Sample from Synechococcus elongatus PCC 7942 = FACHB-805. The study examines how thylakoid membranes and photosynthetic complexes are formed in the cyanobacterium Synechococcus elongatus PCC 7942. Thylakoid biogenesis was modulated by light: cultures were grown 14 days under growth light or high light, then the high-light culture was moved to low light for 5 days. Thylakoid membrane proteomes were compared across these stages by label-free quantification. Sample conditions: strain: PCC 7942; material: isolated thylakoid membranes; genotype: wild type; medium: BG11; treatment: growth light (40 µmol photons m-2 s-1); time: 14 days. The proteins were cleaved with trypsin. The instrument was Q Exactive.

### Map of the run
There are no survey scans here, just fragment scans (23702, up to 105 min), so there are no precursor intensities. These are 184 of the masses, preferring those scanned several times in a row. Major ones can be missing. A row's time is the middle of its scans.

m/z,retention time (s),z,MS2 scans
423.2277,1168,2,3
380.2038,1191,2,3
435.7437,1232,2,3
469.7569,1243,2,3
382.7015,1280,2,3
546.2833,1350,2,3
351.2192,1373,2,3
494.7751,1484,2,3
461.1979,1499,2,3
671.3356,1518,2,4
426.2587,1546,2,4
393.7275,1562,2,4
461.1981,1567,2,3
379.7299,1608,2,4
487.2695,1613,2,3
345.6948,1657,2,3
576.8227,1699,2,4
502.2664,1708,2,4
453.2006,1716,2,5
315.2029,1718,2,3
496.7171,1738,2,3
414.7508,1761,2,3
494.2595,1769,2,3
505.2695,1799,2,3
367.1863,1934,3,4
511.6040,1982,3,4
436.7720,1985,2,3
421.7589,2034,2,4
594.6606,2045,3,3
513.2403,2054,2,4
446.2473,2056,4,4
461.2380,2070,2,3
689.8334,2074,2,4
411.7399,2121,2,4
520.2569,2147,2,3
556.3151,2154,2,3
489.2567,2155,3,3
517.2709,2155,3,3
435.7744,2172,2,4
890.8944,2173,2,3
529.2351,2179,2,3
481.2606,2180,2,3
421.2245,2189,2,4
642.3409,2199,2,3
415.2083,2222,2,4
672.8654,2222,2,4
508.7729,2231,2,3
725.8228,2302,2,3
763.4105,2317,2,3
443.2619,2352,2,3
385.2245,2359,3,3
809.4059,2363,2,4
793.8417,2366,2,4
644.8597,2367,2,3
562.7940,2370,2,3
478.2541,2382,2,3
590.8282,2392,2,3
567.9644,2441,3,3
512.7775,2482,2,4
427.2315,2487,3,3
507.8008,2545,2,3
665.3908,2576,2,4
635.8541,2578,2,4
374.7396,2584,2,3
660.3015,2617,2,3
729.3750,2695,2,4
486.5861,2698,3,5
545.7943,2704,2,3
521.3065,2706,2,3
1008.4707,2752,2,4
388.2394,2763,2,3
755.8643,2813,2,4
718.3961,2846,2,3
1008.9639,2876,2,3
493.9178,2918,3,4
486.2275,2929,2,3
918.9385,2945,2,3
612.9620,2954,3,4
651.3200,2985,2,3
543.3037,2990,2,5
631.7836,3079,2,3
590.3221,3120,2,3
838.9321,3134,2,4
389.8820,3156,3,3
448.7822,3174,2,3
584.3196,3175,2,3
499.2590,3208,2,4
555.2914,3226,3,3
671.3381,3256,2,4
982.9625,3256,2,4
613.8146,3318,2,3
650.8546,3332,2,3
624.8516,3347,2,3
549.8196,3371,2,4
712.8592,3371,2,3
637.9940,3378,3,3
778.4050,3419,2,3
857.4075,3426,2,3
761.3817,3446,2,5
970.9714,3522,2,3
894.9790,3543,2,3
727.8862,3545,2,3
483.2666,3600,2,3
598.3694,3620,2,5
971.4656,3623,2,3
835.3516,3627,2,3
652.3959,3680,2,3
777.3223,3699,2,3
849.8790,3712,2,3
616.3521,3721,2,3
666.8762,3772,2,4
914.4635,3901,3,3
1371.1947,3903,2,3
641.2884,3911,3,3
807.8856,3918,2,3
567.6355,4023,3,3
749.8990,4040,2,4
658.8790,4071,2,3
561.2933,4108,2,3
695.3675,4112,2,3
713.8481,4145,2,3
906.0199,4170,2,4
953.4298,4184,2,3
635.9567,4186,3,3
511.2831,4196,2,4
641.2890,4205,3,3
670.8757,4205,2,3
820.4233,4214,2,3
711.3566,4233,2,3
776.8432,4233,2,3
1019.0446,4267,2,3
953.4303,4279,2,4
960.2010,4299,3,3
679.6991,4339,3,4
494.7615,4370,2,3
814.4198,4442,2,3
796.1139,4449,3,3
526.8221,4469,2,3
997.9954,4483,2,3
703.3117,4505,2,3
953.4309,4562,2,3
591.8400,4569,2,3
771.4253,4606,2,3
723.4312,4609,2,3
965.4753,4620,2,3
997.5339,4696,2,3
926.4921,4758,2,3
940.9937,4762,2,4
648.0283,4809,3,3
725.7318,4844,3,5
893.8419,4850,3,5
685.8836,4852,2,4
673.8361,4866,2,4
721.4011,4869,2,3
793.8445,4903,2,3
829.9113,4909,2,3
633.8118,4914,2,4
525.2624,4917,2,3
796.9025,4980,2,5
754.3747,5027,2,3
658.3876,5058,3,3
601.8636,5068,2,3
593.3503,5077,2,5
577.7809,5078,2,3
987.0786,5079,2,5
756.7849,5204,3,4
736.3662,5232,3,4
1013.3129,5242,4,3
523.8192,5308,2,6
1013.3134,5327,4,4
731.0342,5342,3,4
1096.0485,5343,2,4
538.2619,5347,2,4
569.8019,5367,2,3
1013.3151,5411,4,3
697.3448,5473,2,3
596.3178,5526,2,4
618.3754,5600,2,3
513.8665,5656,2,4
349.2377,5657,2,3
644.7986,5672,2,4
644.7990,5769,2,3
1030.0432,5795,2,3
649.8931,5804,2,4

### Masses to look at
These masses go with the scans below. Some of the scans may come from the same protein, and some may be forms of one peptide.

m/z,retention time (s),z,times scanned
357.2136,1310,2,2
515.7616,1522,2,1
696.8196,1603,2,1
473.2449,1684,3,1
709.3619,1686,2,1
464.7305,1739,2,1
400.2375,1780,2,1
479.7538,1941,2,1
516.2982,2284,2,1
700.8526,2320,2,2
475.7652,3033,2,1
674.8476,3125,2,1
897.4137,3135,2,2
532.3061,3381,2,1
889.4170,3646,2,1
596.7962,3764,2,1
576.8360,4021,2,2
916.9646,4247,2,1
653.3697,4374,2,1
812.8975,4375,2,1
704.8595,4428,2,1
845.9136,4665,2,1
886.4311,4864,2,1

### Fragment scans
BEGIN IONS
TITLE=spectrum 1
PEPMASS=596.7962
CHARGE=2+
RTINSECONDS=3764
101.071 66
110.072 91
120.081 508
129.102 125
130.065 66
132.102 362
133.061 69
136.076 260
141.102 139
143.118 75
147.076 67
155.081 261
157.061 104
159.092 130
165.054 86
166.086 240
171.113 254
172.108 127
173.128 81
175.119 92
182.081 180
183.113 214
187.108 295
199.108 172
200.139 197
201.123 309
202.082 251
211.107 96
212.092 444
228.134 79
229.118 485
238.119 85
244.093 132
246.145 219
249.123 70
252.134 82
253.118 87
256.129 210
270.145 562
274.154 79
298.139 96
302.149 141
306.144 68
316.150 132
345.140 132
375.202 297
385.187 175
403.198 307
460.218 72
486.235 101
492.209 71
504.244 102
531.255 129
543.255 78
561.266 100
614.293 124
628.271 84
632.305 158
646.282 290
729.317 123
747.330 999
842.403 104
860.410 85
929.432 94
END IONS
Peak identities: y1 +L at 132.102; y2 +N at 246.145; b2 +TP at 199.108; b3 +G at 256.129; b4 +F at 403.198; b5 +T at 504.244; b6 +G at 561.266; b7 +A at 632.305; b8 +D at 747.330; b9 +L at 860.410; y2-NH3 at 229.118; y3-NH3 at 316.150; b3-H2O at 238.119; b4-H2O at 385.187; b5-H2O at 486.235; b6-H2O at 543.255; b7-H2O at 614.293; b8-H2O at 729.317; b9-H2O at 842.403; b10-H2O at 929.432; a2 at 171.113; a3 at 228.134; a4 at 375.202; int(PG) at 155.081; int(LS-CO) at 173.128; int(LS-H2O) at 183.113; int(LS) at 201.123; int(SN) at 202.082; int(GAD) at 244.093; int(FT) at 249.123; int(PGF) at 302.149; int(GFT) at 306.144; int(TGAD) at 345.140; int(PGFTG) at 460.218; int(PGFTGA) at 531.255; imm(F) at 120.081
Call: TPGFTGADLSNL, probability 99%

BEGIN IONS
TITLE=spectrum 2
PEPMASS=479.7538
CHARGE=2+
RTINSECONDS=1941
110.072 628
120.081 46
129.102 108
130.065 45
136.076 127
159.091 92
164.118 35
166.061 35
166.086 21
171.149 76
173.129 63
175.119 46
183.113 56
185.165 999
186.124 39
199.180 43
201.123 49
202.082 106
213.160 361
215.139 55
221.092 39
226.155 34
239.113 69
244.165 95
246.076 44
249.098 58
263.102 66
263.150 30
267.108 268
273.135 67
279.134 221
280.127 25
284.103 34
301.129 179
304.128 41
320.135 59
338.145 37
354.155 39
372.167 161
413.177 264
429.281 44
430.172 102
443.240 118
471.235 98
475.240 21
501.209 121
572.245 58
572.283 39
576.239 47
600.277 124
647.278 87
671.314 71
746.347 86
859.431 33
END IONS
Peak identities: y4 at 413.177; y5 +Y at 576.239; y6 +A at 647.278; y7 +V at 746.347; y8 +L at 859.431; b2 +VL at 213.160; a2 at 185.165; precursor-NH3^2 at 471.235; int(HE-CO) at 239.113; int(HE-H2O) at 249.098; int(HE) at 267.108; int(YH-CO) at 273.135; int(YH) at 301.129; int(HEA-H2O) at 320.135; int(HEA) at 338.145; int(AYH) at 372.167; int(YHE) at 430.172; int(AYHE) at 501.209; imm(H) at 110.072; imm(Y) at 136.076
Call: VLVAYHEAG, probability 99%

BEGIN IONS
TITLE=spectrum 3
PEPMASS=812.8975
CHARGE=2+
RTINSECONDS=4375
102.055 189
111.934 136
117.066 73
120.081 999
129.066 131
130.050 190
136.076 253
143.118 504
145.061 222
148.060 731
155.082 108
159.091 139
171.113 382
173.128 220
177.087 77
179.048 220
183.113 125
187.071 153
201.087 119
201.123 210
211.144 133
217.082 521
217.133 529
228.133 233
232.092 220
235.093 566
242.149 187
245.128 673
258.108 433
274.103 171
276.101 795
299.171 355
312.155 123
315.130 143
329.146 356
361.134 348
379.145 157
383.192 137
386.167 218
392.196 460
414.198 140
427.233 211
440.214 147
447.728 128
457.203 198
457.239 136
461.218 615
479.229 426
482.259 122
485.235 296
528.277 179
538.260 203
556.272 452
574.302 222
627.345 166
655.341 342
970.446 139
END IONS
Peak identities: y1 +E at 148.060; y2 +S at 235.093; y4 +SG at 379.145; y9 at 970.446; b2 +AV at 171.113; b3 +A at 242.149; b4 +G at 299.171; b7 +EAG at 556.272; b8 +V at 655.341; y1-H2O at 130.050; y2-H2O at 217.082; y3-H2O at 274.103; y4-H2O at 361.134; b7-H2O at 538.260; a2 at 143.118; a7 at 528.277; a8 at 627.345; int(VAG) at 228.133; int(SGS) at 232.092; int(AGE) at 258.108; int(GEAG) at 315.130; int(AGEA) at 329.146; int(PFF) at 392.196; int(PFFS) at 479.229; imm(E) at 102.055; imm(F) at 120.081
Call: AVAGEAGVPFFSISGSE, probability 98%

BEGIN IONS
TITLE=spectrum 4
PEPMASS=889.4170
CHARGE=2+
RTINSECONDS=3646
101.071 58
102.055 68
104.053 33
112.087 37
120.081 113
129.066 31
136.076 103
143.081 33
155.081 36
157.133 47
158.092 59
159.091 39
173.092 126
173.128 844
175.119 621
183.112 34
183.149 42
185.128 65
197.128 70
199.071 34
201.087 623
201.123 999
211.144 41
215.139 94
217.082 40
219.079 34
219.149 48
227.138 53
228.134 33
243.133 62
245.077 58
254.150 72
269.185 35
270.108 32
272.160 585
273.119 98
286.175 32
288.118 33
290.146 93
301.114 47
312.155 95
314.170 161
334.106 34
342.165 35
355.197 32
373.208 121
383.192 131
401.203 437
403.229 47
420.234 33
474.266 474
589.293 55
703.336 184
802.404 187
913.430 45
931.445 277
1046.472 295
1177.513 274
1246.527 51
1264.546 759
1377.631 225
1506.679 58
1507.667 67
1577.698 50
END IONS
Peak identities: y1 +R at 175.119; y2 +D at 290.146; y3 +I at 403.229; y4 +A at 474.266; y5 +D at 589.293; y6 +N at 703.336; y7 +V at 802.404; y8 +E at 931.445; y9 +D at 1046.472; y10 +M at 1177.513; y11 +S at 1264.546; y12 +I at 1377.631; y13 +E at 1506.679; y14 +A at 1577.698; b2 +SL at 201.123; b3 +A at 272.160; b4 +E at 401.203; y1-NH3 at 158.092; y2-NH3 at 273.119; y8-H2O at 913.430; y11-H2O at 1246.527; b2-H2O at 183.112; b3-H2O at 254.150; b4-H2O at 383.192; a2 at 173.128; a4 at 373.208; int(LA-CO) at 157.133; int(AE-CO) at 173.092; int(LA) at 185.128; int(AE) at 201.087; int(EI-CO) at 215.139; int(DE-CO) at 217.082; int(SM) at 219.079; int(EI) at 243.133; int(DE) at 245.077; int(NDA) at 301.114; int(LAE) at 314.170; int(SMD) at 334.106; imm(E) at 102.055; imm(M) at 104.053; imm(R-NH3) at 112.087
Call: SLAEISMDEVNDAIDR, probability 99%

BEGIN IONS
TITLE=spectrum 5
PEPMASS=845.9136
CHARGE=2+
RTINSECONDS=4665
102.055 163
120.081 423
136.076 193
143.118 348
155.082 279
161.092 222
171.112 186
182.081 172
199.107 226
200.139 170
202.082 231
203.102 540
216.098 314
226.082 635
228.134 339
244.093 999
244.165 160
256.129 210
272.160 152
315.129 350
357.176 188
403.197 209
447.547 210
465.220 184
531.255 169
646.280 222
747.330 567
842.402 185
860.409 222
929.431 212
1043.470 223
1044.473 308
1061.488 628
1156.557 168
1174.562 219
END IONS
Relative to scan 1, this peptide measures about 498.23 Da heavier. The peaks in common include scan 1's b2, b3, b4, b8 and b9.
Peak identities: y2 +AA at 161.092; b2 +TP at 199.107; b3 +G at 256.129; b4 +F at 403.197; b8 at 747.330; b9 +L at 860.409; b11 +SN at 1061.488; b12 +L at 1174.562; b9-H2O at 842.402; b10-H2O at 929.431; b11-H2O at 1043.470; b12-H2O at 1156.557; a2 at 171.112; a3 at 228.134; int(PG) at 155.082; int(SN) at 202.082; int(NE-CO) at 216.098; int(NE-H2O) at 226.082; int(NE) at 244.093; int(NEA) at 315.129; int(LNE) at 357.176; int(PGFTGA) at 531.255; imm(E) at 102.055; imm(F) at 120.081
Call: TPGFTGADLSNLLNEAA, probability 90%

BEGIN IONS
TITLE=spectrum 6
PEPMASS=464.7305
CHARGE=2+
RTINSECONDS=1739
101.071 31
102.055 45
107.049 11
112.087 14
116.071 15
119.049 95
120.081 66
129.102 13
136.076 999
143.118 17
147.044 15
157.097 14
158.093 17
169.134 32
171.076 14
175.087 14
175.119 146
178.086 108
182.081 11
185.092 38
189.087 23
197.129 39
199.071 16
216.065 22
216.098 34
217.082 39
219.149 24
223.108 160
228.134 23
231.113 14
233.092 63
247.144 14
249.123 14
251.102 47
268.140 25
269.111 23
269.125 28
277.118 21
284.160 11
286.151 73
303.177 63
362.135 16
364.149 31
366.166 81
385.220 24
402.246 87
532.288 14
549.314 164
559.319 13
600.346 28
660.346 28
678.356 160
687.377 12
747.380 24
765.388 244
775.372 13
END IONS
Peak identities: y1 +R at 175.119; y2 +Q at 303.177; y3 +V at 402.246; y4 +F at 549.314; y5 +E at 678.356; y6 +S at 765.388; b2 +YS at 251.102; y1-NH3 at 158.093; y2-NH3 at 286.151; y3-NH3 at 385.220; y4-NH3 at 532.288; y5-H2O at 660.346; y6-H2O at 747.380; b2-H2O at 233.092; b3-H2O at 362.135; a2 at 223.108; int(SE-CO) at 189.087; int(SE-H2O) at 199.071; int(SE) at 217.082; int(FV-CO) at 219.149; int(VQ) at 228.134; int(FV) at 247.144; int(EF-CO) at 249.123; int(EF) at 277.118; int(SEF) at 364.149; imm(Q) at 101.071; imm(E) at 102.055; imm(R-NH3) at 112.087; imm(F) at 120.081; imm(Y) at 136.076
Call: YSEFVQR, probability 99%

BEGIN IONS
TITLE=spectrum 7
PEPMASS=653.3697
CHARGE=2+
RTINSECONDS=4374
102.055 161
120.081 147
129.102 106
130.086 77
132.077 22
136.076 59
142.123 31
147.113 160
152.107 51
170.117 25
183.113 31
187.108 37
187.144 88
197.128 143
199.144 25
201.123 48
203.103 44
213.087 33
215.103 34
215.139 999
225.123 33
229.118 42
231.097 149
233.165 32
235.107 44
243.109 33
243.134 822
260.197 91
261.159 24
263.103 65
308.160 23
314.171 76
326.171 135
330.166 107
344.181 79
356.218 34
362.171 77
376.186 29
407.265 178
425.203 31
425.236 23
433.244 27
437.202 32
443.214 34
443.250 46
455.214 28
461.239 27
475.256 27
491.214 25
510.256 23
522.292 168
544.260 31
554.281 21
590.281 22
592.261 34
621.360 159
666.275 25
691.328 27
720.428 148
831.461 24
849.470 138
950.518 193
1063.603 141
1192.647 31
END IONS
Peak identities: y1 +K at 147.113; y2 +L at 260.197; y3 +F at 407.265; y4 +D at 522.292; y5 +V at 621.360; y6 +V at 720.428; y7 +E at 849.470; y7^2 at 425.236; y8 +T at 950.518; y9 +L at 1063.603; y10 +E at 1192.647; b2 +LE at 243.134; b3 +L at 356.218; y1-H2O at 129.102; y1-NH3 at 130.086; y7-H2O at 831.461; b2-H2O at 225.123; a2 at 215.139; int(VD-CO) at 187.108; int(VV) at 199.144; int(EV-CO) at 201.123; int(TE-CO) at 203.103; int(TE-H2O) at 213.087; int(VD) at 215.103; int(EV) at 229.118; int(TE) at 231.097; int(FL-CO) at 233.165; int(DF-CO) at 235.107; int(FL) at 261.159; int(DF) at 263.103; int(VVD) at 314.171; int(ELT-H2O) at 326.171; int(TEV) at 330.166; int(ELT) at 344.181; int(VDF) at 362.171; int(DFL) at 376.186; int(EVVD) at 443.214; int(LTEV) at 443.250; int(VVDF) at 461.239; int(VDFL) at 475.256; imm(E) at 102.055; imm(F) at 120.081
Call: LELTEVVDFLK, probability 99%

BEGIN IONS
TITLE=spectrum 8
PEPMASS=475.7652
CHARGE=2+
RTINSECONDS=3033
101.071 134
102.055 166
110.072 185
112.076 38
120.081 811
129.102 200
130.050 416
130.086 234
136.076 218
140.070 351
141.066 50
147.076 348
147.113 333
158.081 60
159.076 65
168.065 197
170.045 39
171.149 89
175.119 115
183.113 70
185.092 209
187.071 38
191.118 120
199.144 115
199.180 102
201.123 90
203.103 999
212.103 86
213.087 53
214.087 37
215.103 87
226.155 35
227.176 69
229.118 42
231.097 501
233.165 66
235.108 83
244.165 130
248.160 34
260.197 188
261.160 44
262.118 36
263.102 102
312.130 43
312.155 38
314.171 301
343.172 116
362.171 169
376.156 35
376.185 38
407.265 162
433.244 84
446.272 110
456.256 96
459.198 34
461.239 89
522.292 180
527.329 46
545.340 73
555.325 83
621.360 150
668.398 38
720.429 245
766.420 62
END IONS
Against scan 7, the neutral mass is about 355.21 Da lighter. Recurring here: scan 7's y1, y2, y3, y4, y5 and y6.
Peak identities: y1 +K at 147.113; y2 +L at 260.197; y3 +F at 407.265; y4 +D at 522.292; y5 +V at 621.360; y6 +V at 720.429; b2 +TE at 231.097; y1-H2O at 129.102; y1-NH3 at 130.086; b2-H2O at 213.087; b3-H2O at 312.155; a2 at 203.103; int(VV-CO) at 171.149; int(VV) at 199.144; int(EV-CO) at 201.123; int(VD) at 215.103; int(EV) at 229.118; int(FL-CO) at 233.165; int(DF-CO) at 235.108; int(FL) at 261.160; int(DF) at 263.102; int(VVD) at 314.171; int(VDF) at 362.171; int(DFL) at 376.185; int(VVDF) at 461.239; imm(E) at 102.055; imm(F) at 120.081
Call: TEVVDFLK, probability 99%

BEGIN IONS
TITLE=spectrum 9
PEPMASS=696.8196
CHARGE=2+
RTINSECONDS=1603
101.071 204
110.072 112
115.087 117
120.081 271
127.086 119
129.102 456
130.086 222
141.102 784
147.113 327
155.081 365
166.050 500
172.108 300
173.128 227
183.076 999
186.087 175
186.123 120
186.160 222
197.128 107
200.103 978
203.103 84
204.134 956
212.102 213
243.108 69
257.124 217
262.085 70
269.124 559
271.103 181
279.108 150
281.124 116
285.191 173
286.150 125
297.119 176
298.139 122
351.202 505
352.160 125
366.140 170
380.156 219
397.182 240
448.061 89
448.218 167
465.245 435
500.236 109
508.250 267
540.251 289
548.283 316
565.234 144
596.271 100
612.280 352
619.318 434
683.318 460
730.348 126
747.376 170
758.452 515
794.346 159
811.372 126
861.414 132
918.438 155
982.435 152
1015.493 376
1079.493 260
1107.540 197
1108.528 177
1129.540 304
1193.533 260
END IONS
Peak identities: y1 +K at 147.113; y2 +G at 204.134; y3 +F at 351.202; y4 +N at 465.245; y5 +M(+15.99) at 612.280; y6 +A at 683.318; y7 +Q at 811.372; y9 +GN at 982.435; y10 +P at 1079.493; y10^2 at 540.251; y12 +GG at 1193.533; b2 +AQ at 200.103; b3 +G at 257.124; y1-H2O at 129.102; y1-NH3 at 130.086; y2-H2O at 186.123; y4-NH3 at 448.218; y5-CH4SO at 548.283; y6-CH4SO at 619.318; y7-CH4SO at 747.376; y7-NH3 at 794.346; y8-CH4SO at 861.414; y9-CH4SO at 918.438; y10-CH4SO at 1015.493; y10-CH4SO^2 at 508.250; y12-CH4SO at 1129.540; b2-NH3 at 183.076; b4-NH3 at 297.119; b7-NH3 at 565.234; a2 at 172.108; int(GP-CO) at 127.086; int(GP) at 155.081; int(QG) at 186.087; int(GGP) at 212.102; int(NQ) at 243.108; int(M(+15.99)N) at 262.085; int(PGN) at 269.124; int(PGNQ) at 397.182; imm(Q) at 101.071; imm(F) at 120.081
Call: AQGGPGNQAM(+15.99)NFGK, probability 99%

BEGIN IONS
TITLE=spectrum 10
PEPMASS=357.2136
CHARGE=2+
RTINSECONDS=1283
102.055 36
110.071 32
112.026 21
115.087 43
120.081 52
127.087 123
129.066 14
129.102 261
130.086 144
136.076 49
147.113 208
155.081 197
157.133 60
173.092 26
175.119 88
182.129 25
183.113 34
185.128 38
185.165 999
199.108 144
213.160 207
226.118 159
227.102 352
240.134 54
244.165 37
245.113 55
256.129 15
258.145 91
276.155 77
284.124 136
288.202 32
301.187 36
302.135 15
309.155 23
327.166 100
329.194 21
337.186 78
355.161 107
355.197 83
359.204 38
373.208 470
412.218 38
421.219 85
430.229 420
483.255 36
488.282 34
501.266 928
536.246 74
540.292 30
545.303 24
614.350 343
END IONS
Peak identities: y1 +K at 147.113; y2 +E at 276.155; y3 +P at 373.208; y4 +G at 430.229; y5 +A at 501.266; y6 +L at 614.350; b2 +VL at 213.160; y1-H2O at 129.102; y1-NH3 at 130.086; y2-H2O at 258.145; y3-H2O at 355.197; y4-H2O at 412.218; y5-H2O at 483.255; a2 at 185.165; int(GP-CO) at 127.087; int(AG) at 129.066; int(GP) at 155.081; int(LA-CO) at 157.133; int(LA) at 185.128; int(PE-CO) at 199.108; int(AGP) at 226.118; int(PE) at 227.102; int(GPE) at 284.124; int(AGPE) at 355.161; imm(E) at 102.055
Call: VLAGPEK, probability 99%

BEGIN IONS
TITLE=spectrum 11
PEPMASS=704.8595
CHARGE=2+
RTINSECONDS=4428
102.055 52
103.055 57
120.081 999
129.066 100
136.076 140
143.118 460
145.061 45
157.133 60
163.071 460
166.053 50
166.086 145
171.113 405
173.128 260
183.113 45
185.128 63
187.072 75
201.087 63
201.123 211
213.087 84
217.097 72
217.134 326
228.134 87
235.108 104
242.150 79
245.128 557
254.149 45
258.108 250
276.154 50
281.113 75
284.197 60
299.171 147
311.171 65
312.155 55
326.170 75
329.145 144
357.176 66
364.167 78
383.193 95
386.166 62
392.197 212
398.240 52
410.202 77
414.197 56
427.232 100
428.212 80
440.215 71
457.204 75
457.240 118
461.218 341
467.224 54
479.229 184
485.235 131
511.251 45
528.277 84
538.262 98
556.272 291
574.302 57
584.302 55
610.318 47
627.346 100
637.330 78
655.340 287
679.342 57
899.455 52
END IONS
Compared with scan 3, this peptide measures about 216.08 Da lighter. The peaks in common include that scan's b2, b3, b4, b7 and b8. Shifted by that mass: scan 3's y4 to 163.071 (y2 here).
Peak identities: y2 +SG at 163.071; y3 +I at 276.154; b2 +AV at 171.113; b3 +A at 242.150; b4 +G at 299.171; b5 +E at 428.212; b7 +AG at 556.272; b8 +V at 655.340; b10 +PF at 899.455; y2-H2O at 145.061; b5-H2O at 410.202; b7-H2O at 538.262; b8-H2O at 637.330; a2 at 143.118; a7 at 528.277; a8 at 627.346; int(VAG) at 228.134; int(GVP) at 254.149; int(AGE) at 258.108; int(AGEA) at 329.145; int(VAGE) at 357.176; int(PFF) at 392.197; int(PFFS) at 479.229; int(PFFSIS) at 679.342; imm(E) at 102.055; imm(F) at 120.081
Call: AVAGEAGVPFFSISG, probability 98%

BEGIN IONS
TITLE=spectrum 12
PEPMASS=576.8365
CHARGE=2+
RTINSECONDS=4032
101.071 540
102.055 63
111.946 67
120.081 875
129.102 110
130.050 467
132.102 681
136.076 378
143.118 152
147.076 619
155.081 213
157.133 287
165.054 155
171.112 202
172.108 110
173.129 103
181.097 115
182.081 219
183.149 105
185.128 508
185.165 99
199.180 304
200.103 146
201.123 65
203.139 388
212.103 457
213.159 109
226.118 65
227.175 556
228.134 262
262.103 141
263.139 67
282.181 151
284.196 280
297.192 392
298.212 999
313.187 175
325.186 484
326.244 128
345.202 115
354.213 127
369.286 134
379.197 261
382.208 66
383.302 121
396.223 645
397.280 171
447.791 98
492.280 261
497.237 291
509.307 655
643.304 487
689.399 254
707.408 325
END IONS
Peak identities: no ion series assigned
Call: unidentified

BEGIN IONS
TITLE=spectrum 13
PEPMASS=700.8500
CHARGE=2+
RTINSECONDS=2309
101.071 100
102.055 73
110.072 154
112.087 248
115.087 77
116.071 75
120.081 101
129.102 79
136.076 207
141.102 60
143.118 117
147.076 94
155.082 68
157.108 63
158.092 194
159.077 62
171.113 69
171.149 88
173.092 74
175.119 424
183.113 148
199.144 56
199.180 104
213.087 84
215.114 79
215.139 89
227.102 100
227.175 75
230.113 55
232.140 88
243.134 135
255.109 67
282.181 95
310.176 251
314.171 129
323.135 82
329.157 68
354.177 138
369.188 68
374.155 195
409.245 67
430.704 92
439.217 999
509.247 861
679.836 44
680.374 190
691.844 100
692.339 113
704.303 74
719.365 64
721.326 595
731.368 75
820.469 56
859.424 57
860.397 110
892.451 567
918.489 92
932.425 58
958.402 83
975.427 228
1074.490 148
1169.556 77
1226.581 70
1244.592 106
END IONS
Peak identities: y1 +R at 175.119; y2 +G at 232.140; y4 +YN at 509.247; y6 +PD at 721.326; y7^2 +R at 439.217; b3 +(-17.03)-QVV at 310.176; b4 +V at 409.245; b6 +DR at 680.374; b8 +PD at 892.451; b10 +YN at 1169.556; b11 +G at 1226.581; y1-H2O at 157.108; y1-NH3 at 158.092; y2-NH3 at 215.114; y3-NH3 at 329.157; y6-NH3 at 704.303; y7-H2O at 859.424; y7-NH3 at 860.397; y7-NH3^2 at 430.704; y8-NH3 at 975.427; y9-NH3 at 1074.490; a2 at 183.113; a3 at 282.181; precursor-H2O^2 at 691.844; precursor-NH3^2 at 692.339; int(VV-CO) at 171.149; int(VV) at 199.144; int(PD) at 213.087; int(VVD) at 314.171; int(DRP) at 369.188; imm(Q) at 101.071; imm(R-NH3) at 112.087; imm(Y) at 136.076
Call: (-17.03)-QVVVDRPDYNGR, probability 99%

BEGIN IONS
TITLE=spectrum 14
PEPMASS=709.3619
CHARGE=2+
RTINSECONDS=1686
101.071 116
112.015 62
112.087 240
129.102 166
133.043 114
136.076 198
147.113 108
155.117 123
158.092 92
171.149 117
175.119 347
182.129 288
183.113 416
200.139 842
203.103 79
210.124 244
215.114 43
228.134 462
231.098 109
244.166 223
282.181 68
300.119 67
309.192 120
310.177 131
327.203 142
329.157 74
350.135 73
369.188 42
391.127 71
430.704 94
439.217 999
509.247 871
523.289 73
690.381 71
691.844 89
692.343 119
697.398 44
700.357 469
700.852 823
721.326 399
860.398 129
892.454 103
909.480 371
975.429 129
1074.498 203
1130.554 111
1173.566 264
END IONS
Against scan 13, this peptide measures about 17.02 Da heavier. The peaks in common include scan 13's y1, y4, y6 and y7^2. Moved by the same mass: that scan's b3 to 327.203, b6 to 697.398, b8 to 909.480.
Peak identities: y1 +R at 175.119; y4 +YNG at 509.247; y6 +PD at 721.326; y7^2 +R at 439.217; b2 +QV at 228.134; b3 +V at 327.203; b6 +VDR at 697.398; b8 +PD at 909.480; y1-NH3 at 158.092; y2-NH3 at 215.114; y3-NH3 at 329.157; y7-NH3 at 860.398; y7-NH3^2 at 430.704; y8-NH3 at 975.429; y9-NH3 at 1074.498; y10-NH3 at 1173.566; b2-H2O at 210.124; b3-H2O at 309.192; b3-NH3 at 310.177; b5-H2O at 523.289; b8-NH3 at 892.454; a1 at 101.071; a2 at 200.139; precursor-H2O^2 at 700.357; precursor-NH3^2 at 700.852; int(DRP) at 369.188; imm(R-NH3) at 112.087; imm(Y) at 136.076
Call: QVVVDRPDYNGR, probability 99%

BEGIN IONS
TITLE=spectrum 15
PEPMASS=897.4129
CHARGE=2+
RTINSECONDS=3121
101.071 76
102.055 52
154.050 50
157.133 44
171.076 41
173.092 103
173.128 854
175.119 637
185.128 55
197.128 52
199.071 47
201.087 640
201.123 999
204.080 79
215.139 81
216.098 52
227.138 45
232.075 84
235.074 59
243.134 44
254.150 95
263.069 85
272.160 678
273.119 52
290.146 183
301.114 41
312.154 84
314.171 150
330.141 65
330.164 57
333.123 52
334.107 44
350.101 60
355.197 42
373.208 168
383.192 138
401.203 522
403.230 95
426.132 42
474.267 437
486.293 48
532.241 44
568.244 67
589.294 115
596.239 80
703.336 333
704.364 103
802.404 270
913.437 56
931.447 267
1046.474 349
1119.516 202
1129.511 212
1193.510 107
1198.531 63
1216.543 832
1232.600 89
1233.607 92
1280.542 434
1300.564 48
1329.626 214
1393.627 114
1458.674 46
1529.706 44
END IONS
Relative to scan 4, the neutral mass is about 15.99 Da heavier. Shared peaks include that scan's y2, y3, y4, y5, y6, y7, y8 and y9. Shifted by that mass: that scan's y10 to 1193.510, y11 to 1280.542, y12 to 1393.627.
Peak identities: y1 +R at 175.119; y2 +D at 290.146; y3 +I at 403.230; y4 +A at 474.267; y5 +D at 589.294; y6 +N at 703.336; y7 +V at 802.404; y8 +E at 931.447; y9 +D at 1046.474; y10 +M(+15.99) at 1193.510; y11 +S at 1280.542; y12 +I at 1393.627; b2 +SL at 201.123; b3 +A at 272.160; b4 +E at 401.203; y2-NH3 at 273.119; y8-H2O at 913.437; y10-CH4SO at 1129.511; y11-CH4SO at 1216.543; y12-CH4SO at 1329.626; y13-CH4SO at 1458.674; y14-CH4SO at 1529.706; b3-H2O at 254.150; b4-H2O at 383.192; a2 at 173.128; a4 at 373.208; int(LA-CO) at 157.133; int(AE-CO) at 173.092; int(LA) at 185.128; int(AE) at 201.087; int(EI-CO) at 215.139; int(SM(+15.99)) at 235.074; int(EI) at 243.134; int(M(+15.99)D) at 263.069; int(NDA) at 301.114; int(EIS-H2O) at 312.154; int(LAE) at 314.171; int(EIS) at 330.164; int(SM(+15.99)D) at 350.101; imm(E) at 102.055
Call: SLAEISM(+15.99)DEVNDAIDR, probability 99%

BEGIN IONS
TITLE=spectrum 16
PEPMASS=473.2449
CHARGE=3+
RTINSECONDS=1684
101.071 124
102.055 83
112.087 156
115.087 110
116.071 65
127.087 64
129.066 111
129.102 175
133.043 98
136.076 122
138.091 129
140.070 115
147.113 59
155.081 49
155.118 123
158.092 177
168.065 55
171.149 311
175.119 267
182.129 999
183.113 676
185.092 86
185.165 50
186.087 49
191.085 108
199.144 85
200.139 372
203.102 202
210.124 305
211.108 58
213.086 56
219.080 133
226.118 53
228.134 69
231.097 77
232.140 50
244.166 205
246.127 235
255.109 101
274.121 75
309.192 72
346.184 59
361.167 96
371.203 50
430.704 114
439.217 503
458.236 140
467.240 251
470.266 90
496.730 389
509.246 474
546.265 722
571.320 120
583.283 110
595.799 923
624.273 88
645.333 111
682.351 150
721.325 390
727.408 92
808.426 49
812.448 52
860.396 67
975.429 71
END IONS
Same neutral mass as scan 14, in a different charge state and at about the same time. Shared peaks include that scan's b2, y1, y4, y6 and y7^2.
Peak identities: y1 +R at 175.119; y2 +G at 232.140; y3 +N at 346.184; y4 +Y at 509.246; y5 +D at 624.273; y6 +P at 721.325; y6^2 at 361.167; y7^2 +R at 439.217; y8^2 +D at 496.730; y9^2 +V at 546.265; y10^2 +V at 595.799; y11^2 +V at 645.333; b2 +QV at 228.134; y1-NH3 at 158.092; y7-NH3 at 860.396; y7-NH3^2 at 430.704; y8-NH3 at 975.429; b2-H2O at 210.124; b2-NH3 at 211.108; b3-H2O at 309.192; a1 at 101.071; a2 at 200.139; precursor-H2O^3 at 467.240; int(VV-CO) at 171.149; int(PD-CO) at 185.092; int(VV) at 199.144; int(PD) at 213.086; int(VDR) at 371.203; imm(R-NH3) at 112.087; imm(Y) at 136.076
Call: QVVVDRPDYNGR, probability 99%

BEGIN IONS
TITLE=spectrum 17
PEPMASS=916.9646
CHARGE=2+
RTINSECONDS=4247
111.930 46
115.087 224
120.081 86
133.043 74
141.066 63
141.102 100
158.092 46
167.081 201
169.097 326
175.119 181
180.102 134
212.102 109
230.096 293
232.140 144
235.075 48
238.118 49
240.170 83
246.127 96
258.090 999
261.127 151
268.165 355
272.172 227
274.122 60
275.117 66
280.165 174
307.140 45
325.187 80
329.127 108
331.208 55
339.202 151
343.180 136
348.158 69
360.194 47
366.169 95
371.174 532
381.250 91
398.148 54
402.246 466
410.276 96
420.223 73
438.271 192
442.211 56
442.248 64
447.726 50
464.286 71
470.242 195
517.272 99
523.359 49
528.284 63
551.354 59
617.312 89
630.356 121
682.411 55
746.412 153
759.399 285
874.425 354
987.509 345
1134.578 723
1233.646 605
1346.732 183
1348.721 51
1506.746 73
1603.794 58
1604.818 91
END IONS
Peak identities: y1 +R at 175.119; y2 +G at 232.140; y3 +V at 331.208; y4 +A at 402.246; y5 +D at 517.272; y6 +I at 630.356; y7 +E at 759.399; y8 +D at 874.425; y9 +I at 987.509; y10 +F at 1134.578; y11 +V at 1233.646; y12 +I at 1346.732; y1-NH3 at 158.092; b2-H2O at 141.066; b3-H2O at 212.102; int(APC(+57.02)) at 329.127; int(PC(+57.02)I) at 371.174; int(APC(+57.02)I) at 442.211; int(PC(+57.02)IV) at 470.242; int(PC(+57.02)IVF) at 617.312; imm(F) at 120.081; imm(C(cam)) at 133.043
Call: ASAPC(+57.02)IVFIDEIDAVGR, probability 99%

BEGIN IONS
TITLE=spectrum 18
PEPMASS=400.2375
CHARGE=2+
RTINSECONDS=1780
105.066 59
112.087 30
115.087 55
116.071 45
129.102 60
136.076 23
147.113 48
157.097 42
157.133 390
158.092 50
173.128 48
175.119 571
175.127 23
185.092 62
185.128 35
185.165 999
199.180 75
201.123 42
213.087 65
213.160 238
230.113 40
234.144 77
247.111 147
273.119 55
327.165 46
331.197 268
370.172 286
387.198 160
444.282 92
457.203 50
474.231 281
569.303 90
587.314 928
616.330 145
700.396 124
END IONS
Peak identities: y1 +R at 175.119; y3 +PD at 387.198; y4 +S at 474.231; y5 +L at 587.314; y6 +I at 700.396; b2 +VI at 213.160; y1-NH3 at 158.092; y2-NH3 at 273.119; y3-NH3 at 370.172; y4-NH3 at 457.203; y5-H2O at 569.303; a2 at 185.165; int(SP-CO) at 157.097; int(LS-CO) at 173.128; int(SP) at 185.092; int(LS) at 201.123; int(PD) at 213.087; imm(R-NH3) at 112.087
Call: VILSPDR, probability 99%

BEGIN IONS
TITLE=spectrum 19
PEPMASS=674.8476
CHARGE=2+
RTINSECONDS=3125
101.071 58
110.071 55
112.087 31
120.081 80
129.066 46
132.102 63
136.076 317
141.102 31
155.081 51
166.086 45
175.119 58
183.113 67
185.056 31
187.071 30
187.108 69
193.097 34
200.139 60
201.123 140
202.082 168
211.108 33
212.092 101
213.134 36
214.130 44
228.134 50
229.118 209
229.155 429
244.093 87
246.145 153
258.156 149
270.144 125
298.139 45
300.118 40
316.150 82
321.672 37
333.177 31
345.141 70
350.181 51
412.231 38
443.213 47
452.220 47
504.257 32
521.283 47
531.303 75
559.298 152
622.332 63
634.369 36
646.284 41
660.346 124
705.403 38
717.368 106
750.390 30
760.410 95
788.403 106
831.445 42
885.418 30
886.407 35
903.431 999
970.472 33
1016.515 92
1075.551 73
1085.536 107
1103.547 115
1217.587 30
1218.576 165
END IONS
Compared with scan 1, this peptide measures about 156.10 Da heavier. Shared peaks include that scan's y1 and y2. Moved by the same mass: that scan's b3 to 412.231 (b4 here), b4 to 559.298 (b5 here), b5 to 660.346 (b6 here), b6 to 717.368 (b7 here), b7 to 788.403 (b8 here).
Peak identities: y1 +L at 132.102; y2 +N at 246.145; y3 +S at 333.177; b2 +RT at 258.156; b4 +PG at 412.231; b5 +F at 559.298; b6 +T at 660.346; b7 +G at 717.368; b8 +A at 788.403; b9 +D at 903.431; b9^2 at 452.220; b10 +L at 1016.515; b11 +S at 1103.547; b12 +N at 1217.587; y2-H2O at 228.134; y2-NH3 at 229.118; y3-NH3 at 316.150; b6-H2O^2 at 321.672; b7-H2O^2 at 350.181; b9-H2O at 885.418; b9-NH3 at 886.407; b9-H2O^2 at 443.213; b11-H2O at 1085.536; a5 at 531.303; a8 at 760.410; a11 at 1075.551; int(GA-CO) at 101.071; int(GA) at 129.066; int(PG) at 155.081; int(LS-H2O) at 183.113; int(AD) at 187.071; int(LS) at 201.123; int(SN) at 202.082; int(GAD) at 244.093; int(TGAD) at 345.141; imm(R-NH3) at 112.087; imm(F) at 120.081
Call: RTPGFTGADLSNL, probability 99%

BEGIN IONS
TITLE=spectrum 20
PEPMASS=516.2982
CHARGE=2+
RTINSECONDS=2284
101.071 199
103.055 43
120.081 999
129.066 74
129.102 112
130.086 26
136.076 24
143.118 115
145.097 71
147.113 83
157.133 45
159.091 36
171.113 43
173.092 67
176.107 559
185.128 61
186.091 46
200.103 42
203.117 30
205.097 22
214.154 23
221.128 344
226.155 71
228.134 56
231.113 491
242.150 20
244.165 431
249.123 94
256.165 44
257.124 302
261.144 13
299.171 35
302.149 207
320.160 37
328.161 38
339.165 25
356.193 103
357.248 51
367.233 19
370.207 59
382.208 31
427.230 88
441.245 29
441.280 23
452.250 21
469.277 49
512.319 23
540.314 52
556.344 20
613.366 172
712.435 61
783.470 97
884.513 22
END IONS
Peak identities: y1 +K at 147.113; y2 +P at 244.165; y3 +I at 357.248; y5 +AQ at 556.344; y6 +G at 613.366; y7 +V at 712.435; y8 +A at 783.470; y9 +T at 884.513; b2 +FT at 249.123; b3 +A at 320.160; y1-H2O at 129.102; y1-NH3 at 130.086; y2-H2O at 226.155; b2-H2O at 231.113; b3-H2O at 302.149; a2 at 221.128; int(GA) at 129.066; int(AV-CO) at 143.118; int(TA-CO) at 145.097; int(AV) at 171.113; int(TA) at 173.092; int(AQ) at 200.103; int(QI-CO) at 214.154; int(AVG) at 228.134; int(QI) at 242.150; int(GAQ) at 257.124; int(AVGA) at 299.171; int(VGAQ) at 356.193; int(GAQI) at 370.207; imm(Q) at 101.071; imm(F) at 120.081
Call: FTAVGAQIPK, probability 99%

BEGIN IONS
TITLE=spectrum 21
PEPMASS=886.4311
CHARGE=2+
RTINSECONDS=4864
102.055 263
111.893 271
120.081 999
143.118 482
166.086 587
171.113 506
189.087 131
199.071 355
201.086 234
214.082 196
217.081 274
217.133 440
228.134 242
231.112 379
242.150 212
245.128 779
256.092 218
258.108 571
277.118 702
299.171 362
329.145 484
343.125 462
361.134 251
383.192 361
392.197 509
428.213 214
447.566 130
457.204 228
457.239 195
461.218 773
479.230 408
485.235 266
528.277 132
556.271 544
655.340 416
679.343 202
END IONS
Against scan 3, this peptide measures about 147.07 Da heavier. Shared peaks include scan 3's b2, b3, b4, b7 and b8.
Peak identities: y1 +F at 166.086; b2 +AV at 171.113; b3 +A at 242.150; b4 +G at 299.171; b5 +E at 428.213; b7 +AG at 556.271; b8 +V at 655.340; y2-H2O at 277.118; a2 at 143.118; a7 at 528.277; int(VAG) at 228.134; int(AGE) at 258.108; int(AGEA) at 329.145; int(SGSE) at 361.134; int(PFF) at 392.197; int(PFFS) at 479.230; int(PFFSIS) at 679.343; imm(E) at 102.055; imm(F) at 120.081
Call: AVAGEAGVPFFSISGSEF, probability 90%

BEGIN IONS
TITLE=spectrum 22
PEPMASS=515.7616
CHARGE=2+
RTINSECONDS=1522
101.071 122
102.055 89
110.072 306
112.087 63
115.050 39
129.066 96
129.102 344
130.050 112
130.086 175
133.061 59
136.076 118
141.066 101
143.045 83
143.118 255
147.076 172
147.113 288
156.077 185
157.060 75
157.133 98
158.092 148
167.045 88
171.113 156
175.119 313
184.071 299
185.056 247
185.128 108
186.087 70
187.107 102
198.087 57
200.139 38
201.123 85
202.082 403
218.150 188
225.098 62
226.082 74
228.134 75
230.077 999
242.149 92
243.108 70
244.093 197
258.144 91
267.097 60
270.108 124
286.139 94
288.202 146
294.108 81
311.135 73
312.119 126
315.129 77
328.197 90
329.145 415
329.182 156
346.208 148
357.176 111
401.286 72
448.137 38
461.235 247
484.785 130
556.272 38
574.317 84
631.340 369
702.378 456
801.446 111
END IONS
Peak identities: y1 +K at 147.113; y2 +A at 218.150; y3 +Q at 346.208; y4 +D at 461.235; y5 +I at 574.317; y6 +G at 631.340; y7 +A at 702.378; y8 +V at 801.446; b2 +ND at 230.077; b3 +V at 329.145; y1-H2O at 129.102; y1-NH3 at 130.086; y2-H2O at 200.139; y2-NH3 at 201.123; y3-H2O at 328.197; y3-NH3 at 329.182; b3-H2O at 311.135; b3-NH3 at 312.119; a2 at 202.082; int(AG) at 129.066; int(VA-CO) at 143.118; int(VA) at 171.113; int(VAG) at 228.134; int(AGI) at 242.149; int(DQ) at 244.093; int(DVA) at 286.139; int(DQA) at 315.129; int(IDQ) at 357.176; imm(Q) at 101.071
Call: NDVAGIDQAK, probability 99%

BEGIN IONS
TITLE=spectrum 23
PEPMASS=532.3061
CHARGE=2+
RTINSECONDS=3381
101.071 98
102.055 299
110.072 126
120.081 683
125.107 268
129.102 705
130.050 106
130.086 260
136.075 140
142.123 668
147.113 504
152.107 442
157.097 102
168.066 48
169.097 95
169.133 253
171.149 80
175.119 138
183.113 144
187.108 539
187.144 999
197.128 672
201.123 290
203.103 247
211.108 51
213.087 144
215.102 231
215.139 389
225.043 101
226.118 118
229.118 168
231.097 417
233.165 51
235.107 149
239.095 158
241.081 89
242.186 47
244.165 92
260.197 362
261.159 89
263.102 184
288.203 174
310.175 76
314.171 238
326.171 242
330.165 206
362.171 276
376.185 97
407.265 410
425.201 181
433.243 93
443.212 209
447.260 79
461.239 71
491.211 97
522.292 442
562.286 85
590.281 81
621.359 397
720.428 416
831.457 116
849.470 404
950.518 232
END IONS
Against scan 8, this peptide measures about 113.08 Da heavier. Shared peaks include that scan's y1, y2, y3, y4, y5 and y6.
Peak identities: y1 +K at 147.113; y2 +L at 260.197; y3 +F at 407.265; y4 +D at 522.292; y5 +V at 621.359; y6 +V at 720.428; y7 +E at 849.470; y8 +T at 950.518; b2 +LT at 215.139; y1-H2O at 129.102; y1-NH3 at 130.086; y2-H2O at 242.186; y7-H2O at 831.457; b2-H2O at 197.128; b3-H2O at 326.171; a2 at 187.144; int(VD-CO) at 187.108; int(EV-CO) at 201.123; int(TE-CO) at 203.103; int(EV-H2O) at 211.108; int(TE-H2O) at 213.087; int(VD) at 215.102; int(EV) at 229.118; int(TE) at 231.097; int(FL-CO) at 233.165; int(DF-CO) at 235.107; int(FL) at 261.159; int(DF) at 263.102; int(VVD) at 314.171; int(TEV) at 330.165; int(VDF) at 362.171; int(DFL) at 376.185; int(EVVD) at 443.212; int(VVDF) at 461.239; imm(E) at 102.055; imm(F) at 120.081
Call: LTEVVDFLK, probability 99%

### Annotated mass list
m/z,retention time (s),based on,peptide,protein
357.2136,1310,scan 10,VLAGPEK,ftsH
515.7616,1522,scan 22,NDVAGIDQAK,ftsH
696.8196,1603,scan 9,AQGGPGNQAM(+15.99)NFGK,ftsH
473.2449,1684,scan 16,QVVVDRPDYNGR,ftsH
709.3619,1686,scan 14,QVVVDRPDYNGR,ftsH
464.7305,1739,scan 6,YSEFVQR,ftsH
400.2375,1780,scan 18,VILSPDR,ftsH
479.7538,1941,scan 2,VLVAYHEAG,ftsH
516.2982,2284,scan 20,FTAVGAQIPK,ftsH
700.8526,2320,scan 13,(-17.03)-QVVVDRPDYNGR,ftsH
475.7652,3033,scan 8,TEVVDFLK,ftsH
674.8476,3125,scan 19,RTPGFTGADLSNL,ftsH
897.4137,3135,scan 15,SLAEISM(+15.99)DEVNDAIDR,ftsH
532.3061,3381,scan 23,LTEVVDFLK,ftsH
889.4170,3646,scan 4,SLAEISMDEVNDAIDR,ftsH
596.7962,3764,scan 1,TPGFTGADLSNL,ftsH
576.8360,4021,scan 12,no label,-
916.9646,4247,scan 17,ASAPC(+57.02)IVFIDEIDAVGR,ftsH
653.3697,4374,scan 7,LELTEVVDFLK,ftsH
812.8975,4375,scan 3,AVAGEAGVPFFSISGSE,ftsH
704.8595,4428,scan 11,AVAGEAGVPFFSISG,ftsH
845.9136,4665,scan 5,TPGFTGADLSNLLNEAA,ftsH
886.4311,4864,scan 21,AVAGEAGVPFFSISGSEF,ftsH

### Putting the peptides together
- Scans 1, 2, 3, 4, 5, 6, 7, 8, 9, 10, 11, 13, 14, 15, 16, 17, 18, 19, 20, 21, 22 and 23: 19 peptides of ATP-dependent zinc metalloprotease FtsH (ftsH, Q31RJ0). These scans cover residues 39-45, 54-60, 129-142, 158-178, 183-192, 210-227, 248-264, 322-333, 358-375, 382-404 and 415-423 of its 613 residues.